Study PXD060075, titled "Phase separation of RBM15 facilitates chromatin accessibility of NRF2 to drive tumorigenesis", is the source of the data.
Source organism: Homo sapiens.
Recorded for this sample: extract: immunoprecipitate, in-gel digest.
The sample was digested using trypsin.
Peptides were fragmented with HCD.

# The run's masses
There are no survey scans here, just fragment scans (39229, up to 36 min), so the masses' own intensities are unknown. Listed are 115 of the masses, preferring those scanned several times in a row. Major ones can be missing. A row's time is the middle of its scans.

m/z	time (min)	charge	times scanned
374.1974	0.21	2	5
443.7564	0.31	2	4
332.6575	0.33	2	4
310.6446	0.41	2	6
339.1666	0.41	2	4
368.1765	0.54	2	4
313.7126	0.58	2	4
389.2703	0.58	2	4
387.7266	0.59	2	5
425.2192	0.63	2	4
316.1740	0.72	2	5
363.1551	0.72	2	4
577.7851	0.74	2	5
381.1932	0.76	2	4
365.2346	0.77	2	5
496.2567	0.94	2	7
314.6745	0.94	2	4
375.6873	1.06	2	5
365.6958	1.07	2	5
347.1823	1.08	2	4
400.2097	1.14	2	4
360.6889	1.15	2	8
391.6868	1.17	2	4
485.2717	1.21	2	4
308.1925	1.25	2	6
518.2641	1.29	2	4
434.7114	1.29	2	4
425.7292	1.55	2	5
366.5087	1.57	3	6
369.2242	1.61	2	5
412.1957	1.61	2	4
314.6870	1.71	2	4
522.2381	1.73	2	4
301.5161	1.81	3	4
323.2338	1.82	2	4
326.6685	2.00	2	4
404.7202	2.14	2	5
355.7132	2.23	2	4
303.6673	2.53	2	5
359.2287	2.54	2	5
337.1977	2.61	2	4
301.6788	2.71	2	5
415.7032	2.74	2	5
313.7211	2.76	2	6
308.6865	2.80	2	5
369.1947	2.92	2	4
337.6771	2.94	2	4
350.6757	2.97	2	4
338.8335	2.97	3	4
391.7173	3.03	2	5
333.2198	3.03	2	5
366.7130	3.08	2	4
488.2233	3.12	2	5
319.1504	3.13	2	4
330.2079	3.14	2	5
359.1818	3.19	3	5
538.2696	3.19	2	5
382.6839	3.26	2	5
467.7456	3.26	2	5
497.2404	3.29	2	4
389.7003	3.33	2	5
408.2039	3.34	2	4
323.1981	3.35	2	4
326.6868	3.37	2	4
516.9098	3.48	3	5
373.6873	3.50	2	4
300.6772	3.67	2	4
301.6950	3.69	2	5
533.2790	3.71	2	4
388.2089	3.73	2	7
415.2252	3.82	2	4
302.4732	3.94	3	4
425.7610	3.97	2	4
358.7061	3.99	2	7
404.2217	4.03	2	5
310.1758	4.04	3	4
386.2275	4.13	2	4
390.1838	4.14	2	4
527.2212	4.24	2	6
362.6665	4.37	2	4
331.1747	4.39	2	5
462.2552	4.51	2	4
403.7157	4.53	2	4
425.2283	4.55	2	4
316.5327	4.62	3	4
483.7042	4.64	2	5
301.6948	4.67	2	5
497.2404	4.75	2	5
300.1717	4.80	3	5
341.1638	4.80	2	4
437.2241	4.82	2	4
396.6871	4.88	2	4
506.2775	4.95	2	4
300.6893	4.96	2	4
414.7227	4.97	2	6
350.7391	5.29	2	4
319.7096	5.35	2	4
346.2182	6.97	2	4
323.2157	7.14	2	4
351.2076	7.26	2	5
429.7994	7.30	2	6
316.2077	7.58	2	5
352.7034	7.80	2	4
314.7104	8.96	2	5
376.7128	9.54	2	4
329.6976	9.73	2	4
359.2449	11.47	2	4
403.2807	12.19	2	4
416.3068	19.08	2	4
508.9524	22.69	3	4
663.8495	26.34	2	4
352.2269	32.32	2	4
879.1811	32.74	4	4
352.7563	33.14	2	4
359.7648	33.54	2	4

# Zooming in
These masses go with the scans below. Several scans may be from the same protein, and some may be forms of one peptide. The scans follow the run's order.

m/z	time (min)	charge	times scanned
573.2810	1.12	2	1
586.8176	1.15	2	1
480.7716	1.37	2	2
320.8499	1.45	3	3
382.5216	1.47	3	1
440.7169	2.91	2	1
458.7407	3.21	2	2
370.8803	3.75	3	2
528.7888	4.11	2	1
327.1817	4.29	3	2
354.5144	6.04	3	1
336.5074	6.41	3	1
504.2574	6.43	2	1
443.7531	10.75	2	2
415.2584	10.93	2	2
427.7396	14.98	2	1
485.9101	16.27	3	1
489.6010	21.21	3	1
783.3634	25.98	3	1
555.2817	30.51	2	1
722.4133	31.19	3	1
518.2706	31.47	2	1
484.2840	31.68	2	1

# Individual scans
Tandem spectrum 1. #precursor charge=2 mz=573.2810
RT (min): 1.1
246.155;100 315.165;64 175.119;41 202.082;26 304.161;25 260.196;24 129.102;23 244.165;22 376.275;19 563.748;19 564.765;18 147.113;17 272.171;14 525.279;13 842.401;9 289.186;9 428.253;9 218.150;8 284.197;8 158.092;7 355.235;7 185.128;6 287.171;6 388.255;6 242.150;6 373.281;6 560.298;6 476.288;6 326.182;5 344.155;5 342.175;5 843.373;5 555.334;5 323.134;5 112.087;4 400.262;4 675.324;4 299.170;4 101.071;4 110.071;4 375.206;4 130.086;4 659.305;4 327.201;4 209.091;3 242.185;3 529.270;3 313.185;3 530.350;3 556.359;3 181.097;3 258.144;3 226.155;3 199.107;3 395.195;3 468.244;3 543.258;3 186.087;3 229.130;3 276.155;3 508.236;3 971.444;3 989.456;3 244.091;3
Peak identities:
175.119: y1 +R
304.161: y2 +E
989.456: y8
543.258: b4
842.401: b7 +VAE
971.444: b8 +E
158.092: y1-NH3
843.373: y7-NH3
564.765: p-NH3^2+
101.071: immonium Q
112.087: immonium R-NH3
Sequence: REQEVAEER (99%)
Protein: Mitotic interactor and substrate of PLK1 (MISP, Q8IVT2)

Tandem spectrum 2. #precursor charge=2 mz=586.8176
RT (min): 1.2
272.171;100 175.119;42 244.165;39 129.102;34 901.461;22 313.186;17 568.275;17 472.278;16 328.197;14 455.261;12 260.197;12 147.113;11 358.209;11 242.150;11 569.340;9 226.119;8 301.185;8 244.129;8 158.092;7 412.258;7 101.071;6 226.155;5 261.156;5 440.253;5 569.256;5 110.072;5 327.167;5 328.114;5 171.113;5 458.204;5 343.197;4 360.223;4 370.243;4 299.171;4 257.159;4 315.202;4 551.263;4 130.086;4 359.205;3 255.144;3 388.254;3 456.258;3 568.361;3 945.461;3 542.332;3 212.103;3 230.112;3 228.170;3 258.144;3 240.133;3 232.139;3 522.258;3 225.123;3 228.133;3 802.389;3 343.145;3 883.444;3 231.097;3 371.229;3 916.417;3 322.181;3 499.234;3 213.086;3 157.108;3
Peak identities:
175.119: y1 +R
272.171: y2 +P
945.461: y8
228.170: b2 +VK
343.197: b3 +D
901.461: b8
157.108: y1-H2O
158.092: y1-NH3
255.144: y2-NH3
883.444: b8-H2O
315.202: a3
Sequence: VKDKVESDPR (90%)
Protein: Transcription elongation regulator 1 (TCERG1, O14776)

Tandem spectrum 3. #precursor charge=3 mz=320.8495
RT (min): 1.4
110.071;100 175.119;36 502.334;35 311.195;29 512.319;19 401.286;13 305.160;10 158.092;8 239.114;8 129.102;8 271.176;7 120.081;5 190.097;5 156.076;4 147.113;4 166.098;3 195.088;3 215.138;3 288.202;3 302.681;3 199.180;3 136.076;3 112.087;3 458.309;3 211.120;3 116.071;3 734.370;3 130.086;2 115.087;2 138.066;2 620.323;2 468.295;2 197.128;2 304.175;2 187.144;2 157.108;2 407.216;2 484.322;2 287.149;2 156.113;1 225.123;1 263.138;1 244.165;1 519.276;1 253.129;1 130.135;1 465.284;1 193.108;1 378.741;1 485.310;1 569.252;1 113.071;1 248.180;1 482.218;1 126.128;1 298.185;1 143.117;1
Peak identities:
147.113: y1 +K
519.276: y4 +DKE
620.323: y5 +T
734.370: y6 +N
129.102: y1-H2O
130.086: y1-NH3
199.180: a2
Sequence: LINTDKEK (90%)
Protein: Protein transport protein Sec24C (SEC24C, P53992)

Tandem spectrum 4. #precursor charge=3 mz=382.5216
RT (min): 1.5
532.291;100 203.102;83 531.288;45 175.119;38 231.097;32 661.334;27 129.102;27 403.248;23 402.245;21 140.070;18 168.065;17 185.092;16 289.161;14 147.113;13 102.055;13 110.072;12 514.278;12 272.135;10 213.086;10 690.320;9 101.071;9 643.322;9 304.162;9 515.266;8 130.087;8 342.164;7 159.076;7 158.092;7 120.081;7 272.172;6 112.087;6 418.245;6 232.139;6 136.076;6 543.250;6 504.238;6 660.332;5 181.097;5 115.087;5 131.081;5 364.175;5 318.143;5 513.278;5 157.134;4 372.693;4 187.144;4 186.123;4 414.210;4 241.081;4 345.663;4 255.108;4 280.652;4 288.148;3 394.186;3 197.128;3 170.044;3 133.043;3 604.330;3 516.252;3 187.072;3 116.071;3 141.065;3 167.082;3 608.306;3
Same neutral mass as scan 1, at another charge and at about the same time. The peaks in common include scan 1's b4, y1 and y2.
Peak identities:
175.119: y1 +R
304.162: y2 +E
504.238: y4 +AE
414.210: b3 +REQ
543.250: b4 +E
158.092: y1-NH3
101.071: immonium Q
102.055: immonium E
112.087: immonium R-NH3
Sequence: REQEVAEER (90%)
Protein: Mitotic interactor and substrate of PLK1 (MISP, Q8IVT2)

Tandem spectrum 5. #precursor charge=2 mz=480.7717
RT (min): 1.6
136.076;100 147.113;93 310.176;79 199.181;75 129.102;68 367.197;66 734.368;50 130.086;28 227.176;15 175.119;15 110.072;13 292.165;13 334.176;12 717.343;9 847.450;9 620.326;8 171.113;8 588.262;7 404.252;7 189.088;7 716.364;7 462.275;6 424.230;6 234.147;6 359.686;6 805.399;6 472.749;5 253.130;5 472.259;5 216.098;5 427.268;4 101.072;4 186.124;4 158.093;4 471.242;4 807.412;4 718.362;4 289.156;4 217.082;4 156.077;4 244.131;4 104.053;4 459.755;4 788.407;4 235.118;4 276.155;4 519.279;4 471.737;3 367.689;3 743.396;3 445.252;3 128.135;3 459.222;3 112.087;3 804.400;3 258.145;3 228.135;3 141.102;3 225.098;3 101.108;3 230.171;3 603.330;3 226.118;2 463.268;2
Same neutral mass as scan 3, at another charge and at about the same time. Recurring here: scan 3's y1, y4, y5 and y6.
Peak identities:
147.113: y1 +K
276.155: y2 +E
404.252: y3 +K
519.279: y4 +D
620.326: y5 +T
734.368: y6 +N
367.689: y6^2+
847.450: y7 +I
424.230: y7^2+
227.176: b2 +LI
129.102: y1-H2O
130.086: y1-NH3
258.145: y2-H2O
716.364: y6-H2O
717.343: y6-NH3
199.181: a2
472.259: p-NH3^2+
459.222: internal NTDK
101.108: immonium K
Sequence: LINTDKEK (99%)
Protein: Protein transport protein Sec24C (SEC24C, P53992)

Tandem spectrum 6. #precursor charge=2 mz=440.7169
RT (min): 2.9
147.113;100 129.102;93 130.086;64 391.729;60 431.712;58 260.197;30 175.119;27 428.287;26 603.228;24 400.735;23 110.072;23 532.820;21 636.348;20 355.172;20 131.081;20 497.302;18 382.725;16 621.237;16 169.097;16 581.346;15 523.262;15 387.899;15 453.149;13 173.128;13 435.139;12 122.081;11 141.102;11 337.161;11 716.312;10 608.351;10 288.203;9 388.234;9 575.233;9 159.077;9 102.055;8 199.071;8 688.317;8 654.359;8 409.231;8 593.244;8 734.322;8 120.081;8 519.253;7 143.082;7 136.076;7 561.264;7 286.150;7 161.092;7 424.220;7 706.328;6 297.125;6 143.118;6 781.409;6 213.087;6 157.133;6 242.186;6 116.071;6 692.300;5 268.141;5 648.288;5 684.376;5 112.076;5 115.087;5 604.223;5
Peak identities:
147.113: y1 +K
260.197: y2 +I
621.237: b5
734.322: b6 +I
129.102: y1-H2O
130.086: y1-NH3
242.186: y2-H2O
603.228: b5-H2O
716.312: b6-H2O
593.244: a5
706.328: a6
431.712: p-H2O^2+
Sequence: KDMMDIK (30%); none of these (70%)
Protein: Intermembrane lipid transfer protein VPS13A (VPS13A, Q96RL7), if the peptide is right

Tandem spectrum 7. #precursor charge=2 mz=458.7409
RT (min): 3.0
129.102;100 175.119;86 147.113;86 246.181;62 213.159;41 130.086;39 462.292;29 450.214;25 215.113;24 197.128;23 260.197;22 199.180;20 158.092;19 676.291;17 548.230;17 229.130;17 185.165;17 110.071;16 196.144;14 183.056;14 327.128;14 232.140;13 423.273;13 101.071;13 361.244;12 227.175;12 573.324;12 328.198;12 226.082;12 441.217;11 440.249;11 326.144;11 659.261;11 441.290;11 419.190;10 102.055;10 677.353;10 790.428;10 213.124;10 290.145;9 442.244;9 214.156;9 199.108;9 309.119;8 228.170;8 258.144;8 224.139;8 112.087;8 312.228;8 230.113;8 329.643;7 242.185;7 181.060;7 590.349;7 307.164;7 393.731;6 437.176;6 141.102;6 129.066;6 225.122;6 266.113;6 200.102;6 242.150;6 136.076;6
Peak identities: no assignments
Sequence: no peptide assigned

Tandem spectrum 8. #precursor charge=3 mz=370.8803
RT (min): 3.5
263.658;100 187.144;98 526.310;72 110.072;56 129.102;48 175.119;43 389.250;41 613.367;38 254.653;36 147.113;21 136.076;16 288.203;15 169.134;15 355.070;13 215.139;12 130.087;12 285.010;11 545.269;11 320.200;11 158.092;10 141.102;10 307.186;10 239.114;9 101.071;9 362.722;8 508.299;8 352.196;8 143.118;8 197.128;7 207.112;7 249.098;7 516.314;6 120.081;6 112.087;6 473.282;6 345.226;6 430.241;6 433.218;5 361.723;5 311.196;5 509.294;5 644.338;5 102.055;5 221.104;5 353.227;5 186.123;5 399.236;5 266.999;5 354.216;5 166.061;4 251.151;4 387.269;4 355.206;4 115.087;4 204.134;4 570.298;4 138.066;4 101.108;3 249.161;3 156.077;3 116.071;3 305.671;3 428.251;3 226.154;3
Peak identities:
175.119: y1 +R
288.203: y2 +L
389.250: y3 +T
526.310: y4 +H
263.658: y4^2+
320.200: y5^2+ +L
215.139: b2 +TL
158.092: y1-NH3
186.123: y3-H2O^2+
508.299: y4-H2O
254.653: y4-H2O^2+
311.196: y5-H2O^2+
197.128: b2-H2O
187.144: a2
221.104: internal HT-H2O
239.114: internal HT
251.151: internal LH
352.196: internal LHT
110.072: immonium H
112.087: immonium R-NH3
Sequence: TLADALHTLR (99%)
Protein: Mesogenin-1 (MSGN1, A6NI15)

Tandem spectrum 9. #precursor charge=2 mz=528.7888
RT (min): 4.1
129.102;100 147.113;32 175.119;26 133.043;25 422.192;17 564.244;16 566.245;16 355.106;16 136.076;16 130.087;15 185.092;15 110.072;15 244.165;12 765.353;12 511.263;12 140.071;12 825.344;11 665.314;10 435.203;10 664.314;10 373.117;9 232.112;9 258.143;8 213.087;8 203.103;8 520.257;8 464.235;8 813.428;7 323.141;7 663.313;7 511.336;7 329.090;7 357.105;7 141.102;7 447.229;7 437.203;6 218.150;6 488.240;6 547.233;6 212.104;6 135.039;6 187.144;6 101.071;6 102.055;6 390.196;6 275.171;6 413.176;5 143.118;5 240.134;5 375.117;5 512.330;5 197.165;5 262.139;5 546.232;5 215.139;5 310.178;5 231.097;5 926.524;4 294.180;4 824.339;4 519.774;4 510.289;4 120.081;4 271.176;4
Peak identities:
147.113: y1 +K
262.139: y2 +D
488.240: y4 +PE
129.102: y1-H2O
130.087: y1-NH3
447.229: b9-NH3^2+
519.774: p-H2O^2+
101.071: immonium Q
102.055: immonium E
Sequence: KAQGIAPEDK (90%)
Protein: Peptidyl-prolyl cis-trans isomerase D (PPID, Q08752)

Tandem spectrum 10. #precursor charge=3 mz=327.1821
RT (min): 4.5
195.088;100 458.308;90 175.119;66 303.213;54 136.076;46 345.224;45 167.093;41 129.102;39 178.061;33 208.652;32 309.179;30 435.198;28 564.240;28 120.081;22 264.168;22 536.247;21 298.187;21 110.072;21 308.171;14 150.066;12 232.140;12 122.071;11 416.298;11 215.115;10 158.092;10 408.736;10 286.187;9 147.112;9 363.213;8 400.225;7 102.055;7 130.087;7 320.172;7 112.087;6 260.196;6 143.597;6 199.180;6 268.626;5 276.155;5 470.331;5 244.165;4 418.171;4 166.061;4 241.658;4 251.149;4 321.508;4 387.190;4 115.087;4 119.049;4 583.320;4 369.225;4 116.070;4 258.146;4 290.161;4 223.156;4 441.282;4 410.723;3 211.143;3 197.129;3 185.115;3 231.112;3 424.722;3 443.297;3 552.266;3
Peak identities:
175.119: y1 +R
303.213: y2 +K
416.298: y3 +L
208.652: y3^2+
408.736: y6^2+ +RDE
320.172: b2 +YR
435.198: b3 +D
564.240: b4 +E
158.092: y1-NH3
286.187: y2-NH3
143.597: y2-NH3^2+
264.168: y4-H2O^2+
400.225: y6-NH3^2+
418.171: b3-NH3
536.247: a4
321.508: p-NH3^3+
102.055: immonium E
112.087: immonium R-NH3
136.076: immonium Y
Sequence: YRDELKR (99%)
Protein: DNA replication licensing factor MCM5 (MCM5, P33992)

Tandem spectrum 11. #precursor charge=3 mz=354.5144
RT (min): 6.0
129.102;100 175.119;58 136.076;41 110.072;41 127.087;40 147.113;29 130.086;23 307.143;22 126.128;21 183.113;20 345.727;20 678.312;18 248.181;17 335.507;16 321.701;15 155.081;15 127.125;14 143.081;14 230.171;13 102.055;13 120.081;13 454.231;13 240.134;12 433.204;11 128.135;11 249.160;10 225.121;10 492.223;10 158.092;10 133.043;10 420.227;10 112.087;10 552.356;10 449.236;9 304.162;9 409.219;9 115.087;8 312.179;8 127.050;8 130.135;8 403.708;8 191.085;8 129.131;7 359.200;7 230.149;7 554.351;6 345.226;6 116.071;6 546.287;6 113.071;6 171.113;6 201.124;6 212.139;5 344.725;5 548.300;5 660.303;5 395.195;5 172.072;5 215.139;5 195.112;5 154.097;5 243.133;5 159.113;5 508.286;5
Peak identities:
147.113: y1 +K
307.143: y2 +C(+57.02)
420.227: y3 +L
678.312: y5 +EE
403.708: y6^2+ +K
454.231: y7^2+ +T
335.507: y8^3+ +P
155.081: b2 +GP
129.102: y1-H2O
130.086: y1-NH3
660.303: y5-H2O
395.195: y6-NH3^2+
127.087: a2
102.055: immonium E
133.043: immonium C(cam)
Sequence: GPTKEELC(+57.02)K (99%)
Protein: Protein Niban 2 (NIBAN2, Q96TA1)

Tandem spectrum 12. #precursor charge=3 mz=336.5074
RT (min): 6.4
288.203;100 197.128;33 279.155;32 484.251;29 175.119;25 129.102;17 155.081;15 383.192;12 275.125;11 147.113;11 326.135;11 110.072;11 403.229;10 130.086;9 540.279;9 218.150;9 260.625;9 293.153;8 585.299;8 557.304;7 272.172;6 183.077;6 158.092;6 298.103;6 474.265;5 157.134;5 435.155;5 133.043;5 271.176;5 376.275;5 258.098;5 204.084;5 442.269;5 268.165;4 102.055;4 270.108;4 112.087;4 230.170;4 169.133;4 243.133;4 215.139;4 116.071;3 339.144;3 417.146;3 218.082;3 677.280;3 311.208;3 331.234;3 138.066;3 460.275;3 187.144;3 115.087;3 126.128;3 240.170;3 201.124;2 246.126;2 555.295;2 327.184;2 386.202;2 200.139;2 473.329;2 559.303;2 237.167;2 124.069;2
Peak identities:
147.113: y1 +K
218.150: y2 +A
331.234: y3 +L
460.275: y4 +E
275.125: b2 +HH
138.066: b2^2+
435.155: b3 +C(+57.02)
218.082: b3^2+
677.280: b5 +LE
339.144: b5^2+
129.102: y1-H2O
130.086: y1-NH3
200.139: y2-H2O
201.124: y2-NH3
442.269: y4-H2O
417.146: b3-H2O
102.055: immonium E
110.072: immonium H
133.043: immonium C(cam)
Sequence: HHC(+57.02)LELAK (99%)
Protein: Nuclear pore complex protein Nup107 (NUP107, P57740)

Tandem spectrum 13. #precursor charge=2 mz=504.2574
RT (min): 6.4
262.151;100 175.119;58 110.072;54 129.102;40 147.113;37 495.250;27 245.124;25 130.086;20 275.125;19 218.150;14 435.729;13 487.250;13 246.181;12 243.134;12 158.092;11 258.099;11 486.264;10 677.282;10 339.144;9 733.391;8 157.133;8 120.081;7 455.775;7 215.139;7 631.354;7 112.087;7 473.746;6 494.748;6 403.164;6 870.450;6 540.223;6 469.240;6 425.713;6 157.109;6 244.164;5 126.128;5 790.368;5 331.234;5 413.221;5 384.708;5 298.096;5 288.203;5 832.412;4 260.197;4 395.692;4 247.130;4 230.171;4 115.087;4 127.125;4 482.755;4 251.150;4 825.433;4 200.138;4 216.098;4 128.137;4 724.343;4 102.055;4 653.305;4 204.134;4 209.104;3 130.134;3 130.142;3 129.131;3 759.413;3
Same neutral mass as scan 12, at another charge and at about the same time. Recurring here: scan 12's b2, b5, b5^2+, y1, y2 and y3.
Peak identities:
147.113: y1 +K
218.150: y2 +A
331.234: y3 +L
733.391: y6 +C(+57.02)LE
870.450: y7 +H
435.729: y7^2+
275.125: b2 +HH
677.282: b5 +C(+57.02)LE
339.144: b5^2+
790.368: b6 +L
129.102: y1-H2O
130.086: y1-NH3
200.138: y2-H2O
247.130: a2
495.250: p-H2O^2+
403.164: internal C(+57.02)LE
540.223: internal HC(+57.02)LE
102.055: immonium E
110.072: immonium H
Sequence: HHC(+57.02)LELAK (99%)
Protein: Nuclear pore complex protein Nup107 (NUP107, P57740)

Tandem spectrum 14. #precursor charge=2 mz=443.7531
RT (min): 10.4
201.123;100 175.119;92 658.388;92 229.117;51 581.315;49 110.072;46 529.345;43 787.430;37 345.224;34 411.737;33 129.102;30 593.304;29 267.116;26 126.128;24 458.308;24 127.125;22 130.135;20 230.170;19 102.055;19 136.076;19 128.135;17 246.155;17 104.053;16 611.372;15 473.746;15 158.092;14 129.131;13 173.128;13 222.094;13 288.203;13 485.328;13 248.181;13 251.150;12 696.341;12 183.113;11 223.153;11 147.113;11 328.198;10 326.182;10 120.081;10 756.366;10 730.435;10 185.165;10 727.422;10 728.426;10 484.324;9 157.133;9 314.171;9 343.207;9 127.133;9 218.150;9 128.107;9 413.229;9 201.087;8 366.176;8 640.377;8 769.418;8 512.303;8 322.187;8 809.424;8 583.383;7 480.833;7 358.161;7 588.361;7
Peak identities:
175.119: y1 +R
246.155: y2 +A
345.224: y3 +V
458.308: y4 +I
529.345: y5 +A
658.388: y6 +E
787.430: y7 +E
229.117: b2 +VE
358.161: b3 +E
158.092: y1-NH3
328.198: y3-NH3
640.377: y6-H2O
769.418: y7-H2O
201.123: a2
201.087: internal EA
314.171: internal EAI
102.055: immonium E
Sequence: VEEAIVAR (99%)
Protein: Ribosome biogenesis regulatory protein homolog (RRS1, Q15050)
Another precursor seems to contribute: VTAIHIDPATHR (3+, m/z 444.25): y3 413.229, y5 581.315, y6 696.341, y7 809.424

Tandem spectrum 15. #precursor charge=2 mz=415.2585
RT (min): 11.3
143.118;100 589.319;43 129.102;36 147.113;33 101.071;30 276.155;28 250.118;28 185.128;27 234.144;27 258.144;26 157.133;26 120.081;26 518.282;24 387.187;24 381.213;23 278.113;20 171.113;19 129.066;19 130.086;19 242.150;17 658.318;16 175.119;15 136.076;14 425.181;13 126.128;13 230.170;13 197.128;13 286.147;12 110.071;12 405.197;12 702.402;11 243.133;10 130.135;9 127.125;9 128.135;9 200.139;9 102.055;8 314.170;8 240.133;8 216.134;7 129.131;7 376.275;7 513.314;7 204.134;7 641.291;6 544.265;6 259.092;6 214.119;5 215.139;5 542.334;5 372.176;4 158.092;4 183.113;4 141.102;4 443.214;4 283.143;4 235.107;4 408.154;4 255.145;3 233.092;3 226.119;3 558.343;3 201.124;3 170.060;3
Peak identities:
147.113: y1 +K
234.144: y2 +S
129.102: y1-H2O
130.086: y1-NH3
216.134: y2-H2O
Sequence: KPLVTGSK (50%); ALGQLISK (5%); none of these (45%)
Protein: Conserved oligomeric Golgi complex subunit 2 (COG2, Q14746), if the peptide is right

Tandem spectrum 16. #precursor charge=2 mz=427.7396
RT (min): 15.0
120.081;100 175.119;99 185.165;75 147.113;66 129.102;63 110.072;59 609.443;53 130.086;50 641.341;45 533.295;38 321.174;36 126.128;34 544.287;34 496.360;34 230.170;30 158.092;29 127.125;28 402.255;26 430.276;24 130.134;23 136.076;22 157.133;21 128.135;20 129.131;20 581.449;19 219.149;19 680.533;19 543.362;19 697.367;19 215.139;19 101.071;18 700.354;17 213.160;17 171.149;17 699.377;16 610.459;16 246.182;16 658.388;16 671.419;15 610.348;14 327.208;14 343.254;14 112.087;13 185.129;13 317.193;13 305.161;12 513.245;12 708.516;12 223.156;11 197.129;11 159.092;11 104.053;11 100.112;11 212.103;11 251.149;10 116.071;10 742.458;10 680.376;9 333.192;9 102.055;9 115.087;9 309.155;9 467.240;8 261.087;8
Peak identities:
175.119: y1 +R
533.295: y4 +RMA
251.149: b2 +HL
680.376: b6
158.092: y1-NH3
223.156: a2
104.053: immonium M
110.072: immonium H
112.087: immonium R-NH3
Sequence: HLARMAR (45%); none of these (55%)
Protein: Rho GTPase-activating protein 33 (ARHGAP33, O14559), if the peptide is right

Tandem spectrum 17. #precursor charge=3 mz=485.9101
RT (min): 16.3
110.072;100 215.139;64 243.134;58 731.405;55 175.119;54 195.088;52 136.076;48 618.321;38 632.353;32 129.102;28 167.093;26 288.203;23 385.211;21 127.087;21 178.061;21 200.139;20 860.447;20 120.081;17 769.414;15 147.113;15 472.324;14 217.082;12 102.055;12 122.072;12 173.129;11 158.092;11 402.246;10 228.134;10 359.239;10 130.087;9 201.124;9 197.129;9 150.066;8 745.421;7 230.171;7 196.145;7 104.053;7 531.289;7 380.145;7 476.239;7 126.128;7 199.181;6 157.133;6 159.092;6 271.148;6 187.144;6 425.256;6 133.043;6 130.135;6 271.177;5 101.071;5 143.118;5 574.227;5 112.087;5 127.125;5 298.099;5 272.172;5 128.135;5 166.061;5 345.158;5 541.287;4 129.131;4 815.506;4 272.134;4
Peak identities:
175.119: y1 +R
288.203: y2 +L
359.239: y3 +A
472.324: y4 +L
632.353: y5 +C(+57.02)
769.414: y6 +H
385.211: y6^2+
195.088: b2 +GH
574.227: b5 +TDY
158.092: y1-NH3
271.177: y2-NH3
167.093: a2
345.158: internal C(+57.02)LA
380.145: internal TDY
110.072: immonium H
112.087: immonium R-NH3
133.043: immonium C(cam)
136.076: immonium Y
Sequence: GHTDYIHC(+57.02)LALR (99%)
Protein: THO complex subunit 6 (THOC6, Q86W42)

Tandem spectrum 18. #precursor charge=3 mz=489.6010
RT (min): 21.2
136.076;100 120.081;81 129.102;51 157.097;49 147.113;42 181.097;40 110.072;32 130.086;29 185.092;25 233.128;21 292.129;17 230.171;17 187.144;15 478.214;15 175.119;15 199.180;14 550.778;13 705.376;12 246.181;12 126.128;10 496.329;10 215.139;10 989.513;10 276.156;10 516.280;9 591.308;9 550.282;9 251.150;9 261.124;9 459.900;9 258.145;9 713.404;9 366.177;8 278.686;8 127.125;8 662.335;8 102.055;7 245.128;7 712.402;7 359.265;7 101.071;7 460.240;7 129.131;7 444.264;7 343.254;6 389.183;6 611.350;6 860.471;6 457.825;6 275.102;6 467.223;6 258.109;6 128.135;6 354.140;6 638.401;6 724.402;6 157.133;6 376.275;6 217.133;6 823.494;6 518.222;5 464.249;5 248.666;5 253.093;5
Peak identities:
147.113: y1 +K
276.156: y2 +E
478.214: y4 +SD
662.335: y6 +AI
215.139: b2 +IT
129.102: y1-H2O
130.086: y1-NH3
258.145: y2-H2O
187.144: a2
102.055: immonium E
120.081: immonium F
Sequence: ITKPFFAAISDEK (99%)
Protein: HEAT repeat-containing protein 1 (HEATR1, Q9H583)

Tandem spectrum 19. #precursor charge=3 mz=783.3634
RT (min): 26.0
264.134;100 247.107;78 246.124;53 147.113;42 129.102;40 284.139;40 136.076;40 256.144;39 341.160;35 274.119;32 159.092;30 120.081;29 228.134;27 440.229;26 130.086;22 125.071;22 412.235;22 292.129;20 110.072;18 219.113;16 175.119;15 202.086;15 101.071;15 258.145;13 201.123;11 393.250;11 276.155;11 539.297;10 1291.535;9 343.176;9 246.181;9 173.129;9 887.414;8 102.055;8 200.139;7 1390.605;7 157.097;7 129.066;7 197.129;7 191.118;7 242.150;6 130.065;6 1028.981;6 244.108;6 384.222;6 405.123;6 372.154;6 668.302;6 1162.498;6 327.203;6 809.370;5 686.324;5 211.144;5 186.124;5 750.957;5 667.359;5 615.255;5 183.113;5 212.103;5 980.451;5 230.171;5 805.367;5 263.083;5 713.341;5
Peak identities:
147.113: y1 +K
246.181: y2 +V
393.250: y3 +F
197.129: y3^2+
668.302: y5 +C(+57.02)D
805.367: y6 +H
1162.498: y9 +NEN
1291.535: y10 +E
1390.605: y11 +V
809.370: y13^2+ +VQ
887.414: y15^2+ +GV
980.451: y16^2+ +W
1028.981: y17^2+ +P
686.324: y17^3+
292.129: b2 +QY
129.102: y1-H2O
130.086: y1-NH3
274.119: b2-H2O
372.154: b3-NH3
615.255: b5-NH3
713.341: b6-H2O
101.071: a1
264.134: a2
157.097: internal GV
200.139: internal VQ-CO
228.134: internal VQ
244.108: internal WG
256.144: internal PW-CO
284.139: internal PW
327.203: internal VVQ
341.160: internal PWG
343.176: internal WGV
384.222: internal GVVQ
440.229: internal PWGV
539.297: internal PWGVV
667.359: internal PWGVVQ
102.055: immonium E
110.072: immonium H
120.081: immonium F
136.076: immonium Y
159.092: immonium W
Sequence: QYPWGVVQVENENHC(+57.02)DFVK (99%)
Protein: Septin-10 (SEPTIN10, Q9P0V9) (or a close relative)

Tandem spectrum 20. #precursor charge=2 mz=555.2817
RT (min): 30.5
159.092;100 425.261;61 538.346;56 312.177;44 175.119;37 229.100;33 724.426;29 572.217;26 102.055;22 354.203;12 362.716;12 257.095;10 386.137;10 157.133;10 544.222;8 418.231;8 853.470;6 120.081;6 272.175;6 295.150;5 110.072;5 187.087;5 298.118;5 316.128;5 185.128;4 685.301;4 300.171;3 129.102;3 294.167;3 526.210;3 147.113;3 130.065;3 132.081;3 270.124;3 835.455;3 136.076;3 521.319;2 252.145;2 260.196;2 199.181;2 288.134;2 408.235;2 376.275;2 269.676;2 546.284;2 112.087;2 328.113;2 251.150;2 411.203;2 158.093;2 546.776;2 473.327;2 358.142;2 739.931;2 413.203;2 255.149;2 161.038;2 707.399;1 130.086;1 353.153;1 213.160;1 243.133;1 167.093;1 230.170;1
Peak identities:
175.119: y1 +R
312.177: y2 +H
425.261: y3 +I
538.346: y4 +L
269.676: y4^2+
724.426: y5 +W
362.716: y5^2+
853.470: y6 +E
257.095: b2 +C(+39.99)L
386.137: b3 +E
572.217: b4 +W
685.301: b5 +L
158.093: y1-NH3
294.167: y2-H2O
295.150: y2-NH3
408.235: y3-NH3
521.319: y4-NH3
707.399: y5-NH3
354.203: y5-NH3^2+
835.455: y6-H2O
418.231: y6-H2O^2+
229.100: a2
358.142: a3
544.222: a4
243.133: internal LE
251.150: internal IH
272.175: internal WL-CO
288.134: internal EW-CO
298.118: internal EW-H2O
300.171: internal WL
316.128: internal EW
102.055: immonium E
110.072: immonium H
112.087: immonium R-NH3
159.092: immonium W
Sequence: C(+39.99)LEWLIHR (75%); none of these (25%)
Protein: HEAT repeat-containing protein 1 (HEATR1, Q9H583), if the peptide is right

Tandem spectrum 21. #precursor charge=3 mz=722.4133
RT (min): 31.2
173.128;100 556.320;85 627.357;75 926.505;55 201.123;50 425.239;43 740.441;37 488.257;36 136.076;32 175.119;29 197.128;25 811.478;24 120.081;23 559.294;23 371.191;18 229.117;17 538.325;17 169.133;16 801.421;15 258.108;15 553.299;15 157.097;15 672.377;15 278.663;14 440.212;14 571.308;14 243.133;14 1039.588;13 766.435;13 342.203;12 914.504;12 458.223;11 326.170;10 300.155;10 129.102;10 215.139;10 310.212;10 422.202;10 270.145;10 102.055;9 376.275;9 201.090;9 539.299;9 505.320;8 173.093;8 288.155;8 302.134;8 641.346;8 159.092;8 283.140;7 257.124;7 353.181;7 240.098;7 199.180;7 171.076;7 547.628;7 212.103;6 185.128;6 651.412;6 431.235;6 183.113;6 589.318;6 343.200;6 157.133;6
Peak identities:
175.119: y1 +R
556.320: y5
278.663: y5^2+
627.357: y6 +A
740.441: y7 +I
811.478: y8 +A
926.505: y9 +D
1039.588: y10 +I
201.123: b2 +SI
288.155: b3 +S
589.318: b6 +TSL
539.299: y5-NH3
183.113: b2-H2O
270.145: b3-H2O
371.191: b4-H2O
458.223: b5-H2O
571.308: b6-H2O
173.128: a2
157.133: internal AI-CO
169.133: internal PV-CO
185.128: internal AI
197.128: internal PV
212.103: internal PN
229.117: internal LD
283.140: internal APN
300.155: internal IDA
310.212: internal LPV
342.203: internal LDL
425.239: internal PVLD
538.325: internal PVLDL
651.412: internal PVLDLI
Sequence: SISTSLPVLDLIDAIAPNAVR (99%)
Protein: Plastin-1 (PLS1, Q14651)

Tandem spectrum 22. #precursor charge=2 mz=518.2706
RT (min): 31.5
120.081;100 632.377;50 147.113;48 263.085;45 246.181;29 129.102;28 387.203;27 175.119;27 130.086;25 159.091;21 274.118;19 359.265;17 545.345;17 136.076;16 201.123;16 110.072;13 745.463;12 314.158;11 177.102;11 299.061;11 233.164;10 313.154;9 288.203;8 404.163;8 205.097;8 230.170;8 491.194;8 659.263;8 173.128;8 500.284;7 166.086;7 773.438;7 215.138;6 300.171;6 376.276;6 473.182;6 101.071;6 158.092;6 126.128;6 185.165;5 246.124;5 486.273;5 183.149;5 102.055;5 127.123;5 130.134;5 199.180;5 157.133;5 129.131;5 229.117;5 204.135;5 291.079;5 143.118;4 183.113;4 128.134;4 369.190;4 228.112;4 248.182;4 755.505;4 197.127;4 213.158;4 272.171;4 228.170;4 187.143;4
Peak identities:
147.113: y1 +K
246.181: y2 +V
359.265: y3 +L
545.345: y4 +W
632.377: y5 +S
745.463: y6 +L
291.079: b2 +C(+39.99)F
404.163: b3 +L
491.194: b4 +S
129.102: y1-H2O
130.086: y1-NH3
228.170: y2-H2O
473.182: b4-H2O
659.263: b5-H2O
263.085: a2
173.128: internal LS-CO
183.113: internal LS-H2O
185.165: internal LV-CO
201.123: internal LS
213.158: internal LV
246.124: internal SW-CO
274.118: internal SW
300.171: internal WL
369.190: internal LSW-H2O
387.203: internal LSW
486.273: internal SWLV
500.284: internal LSWL
120.081: immonium F
159.091: immonium W
Sequence: C(+39.99)FLSWLVK (75%); none of these (25%)
Protein: Regulator of nonsense transcripts 1 (UPF1, Q92900), if the peptide is right

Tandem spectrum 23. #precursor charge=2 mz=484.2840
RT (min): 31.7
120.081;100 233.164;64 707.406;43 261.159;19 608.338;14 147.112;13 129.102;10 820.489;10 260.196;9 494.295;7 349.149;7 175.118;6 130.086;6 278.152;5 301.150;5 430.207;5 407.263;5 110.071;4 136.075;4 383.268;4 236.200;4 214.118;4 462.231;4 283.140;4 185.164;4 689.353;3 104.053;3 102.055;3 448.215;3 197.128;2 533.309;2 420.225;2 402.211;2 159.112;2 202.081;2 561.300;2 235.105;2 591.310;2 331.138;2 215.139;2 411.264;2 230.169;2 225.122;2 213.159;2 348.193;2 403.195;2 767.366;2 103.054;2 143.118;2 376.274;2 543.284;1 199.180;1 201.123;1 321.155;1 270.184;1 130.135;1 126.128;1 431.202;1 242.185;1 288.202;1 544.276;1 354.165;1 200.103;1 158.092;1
Peak identities:
147.112: y1 +K
260.196: y2 +L
407.263: y3 +F
494.295: y4 +S
608.338: y5 +N
707.406: y6 +V
820.489: y7 +L
261.159: b2 +FL
561.300: b5 +VNS
129.102: y1-H2O
130.086: y1-NH3
242.185: y2-H2O
591.310: y5-NH3
544.276: b5-NH3
233.164: a2
533.309: a5
185.164: internal LV-CO
202.081: internal NS
213.159: internal LV
214.118: internal VN
235.105: internal SF
283.140: internal VNS-H2O
301.150: internal VNS
331.138: internal NSF-H2O
348.193: internal SFL
349.149: internal NSF
448.215: internal VNSF
462.231: internal NSFL
120.081: immonium F
Sequence: FLVNSFLK (99%)
Protein: Calpain small subunit 1 (CAPNS1, P04632)

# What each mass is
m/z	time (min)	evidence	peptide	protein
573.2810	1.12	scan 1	REQEVAEER	MISP
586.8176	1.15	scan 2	VKDKVESDPR	TCERG1
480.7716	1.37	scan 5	LINTDKEK	SEC24C
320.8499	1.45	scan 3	LINTDKEK	SEC24C
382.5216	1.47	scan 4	REQEVAEER	MISP
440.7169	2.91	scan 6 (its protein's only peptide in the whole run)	KDMMDIK (only a guess)	VPS13A, if the peptide is right (rests on one peptide)
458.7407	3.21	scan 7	unknown	-
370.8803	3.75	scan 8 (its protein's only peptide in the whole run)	TLADALHTLR	MSGN1 (rests on one peptide)
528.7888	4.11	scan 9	KAQGIAPEDK	PPID
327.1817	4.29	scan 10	YRDELKR	MCM5
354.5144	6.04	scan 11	GPTKEELC(+57.02)K	NIBAN2
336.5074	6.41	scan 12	HHC(+57.02)LELAK	NUP107
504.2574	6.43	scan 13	HHC(+57.02)LELAK	NUP107
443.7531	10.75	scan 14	VEEAIVAR	RRS1
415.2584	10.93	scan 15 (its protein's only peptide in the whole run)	KPLVTGSK (uncertain)	COG2, if the peptide is right (rests on one peptide)
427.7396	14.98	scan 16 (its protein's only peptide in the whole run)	HLARMAR (only a guess)	ARHGAP33, if the peptide is right (rests on one peptide)
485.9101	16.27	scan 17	GHTDYIHC(+57.02)LALR	THOC6
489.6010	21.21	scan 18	ITKPFFAAISDEK	HEATR1
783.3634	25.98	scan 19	QYPWGVVQVENENHC(+57.02)DFVK	SEPTIN10 (or a close relative)
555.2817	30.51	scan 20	C(+39.99)LEWLIHR (uncertain)	HEATR1, if the peptide is right
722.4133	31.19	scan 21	SISTSLPVLDLIDAIAPNAVR	PLS1
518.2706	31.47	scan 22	C(+39.99)FLSWLVK (uncertain)	UPF1, if the peptide is right
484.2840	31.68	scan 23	FLVNSFLK	CAPNS1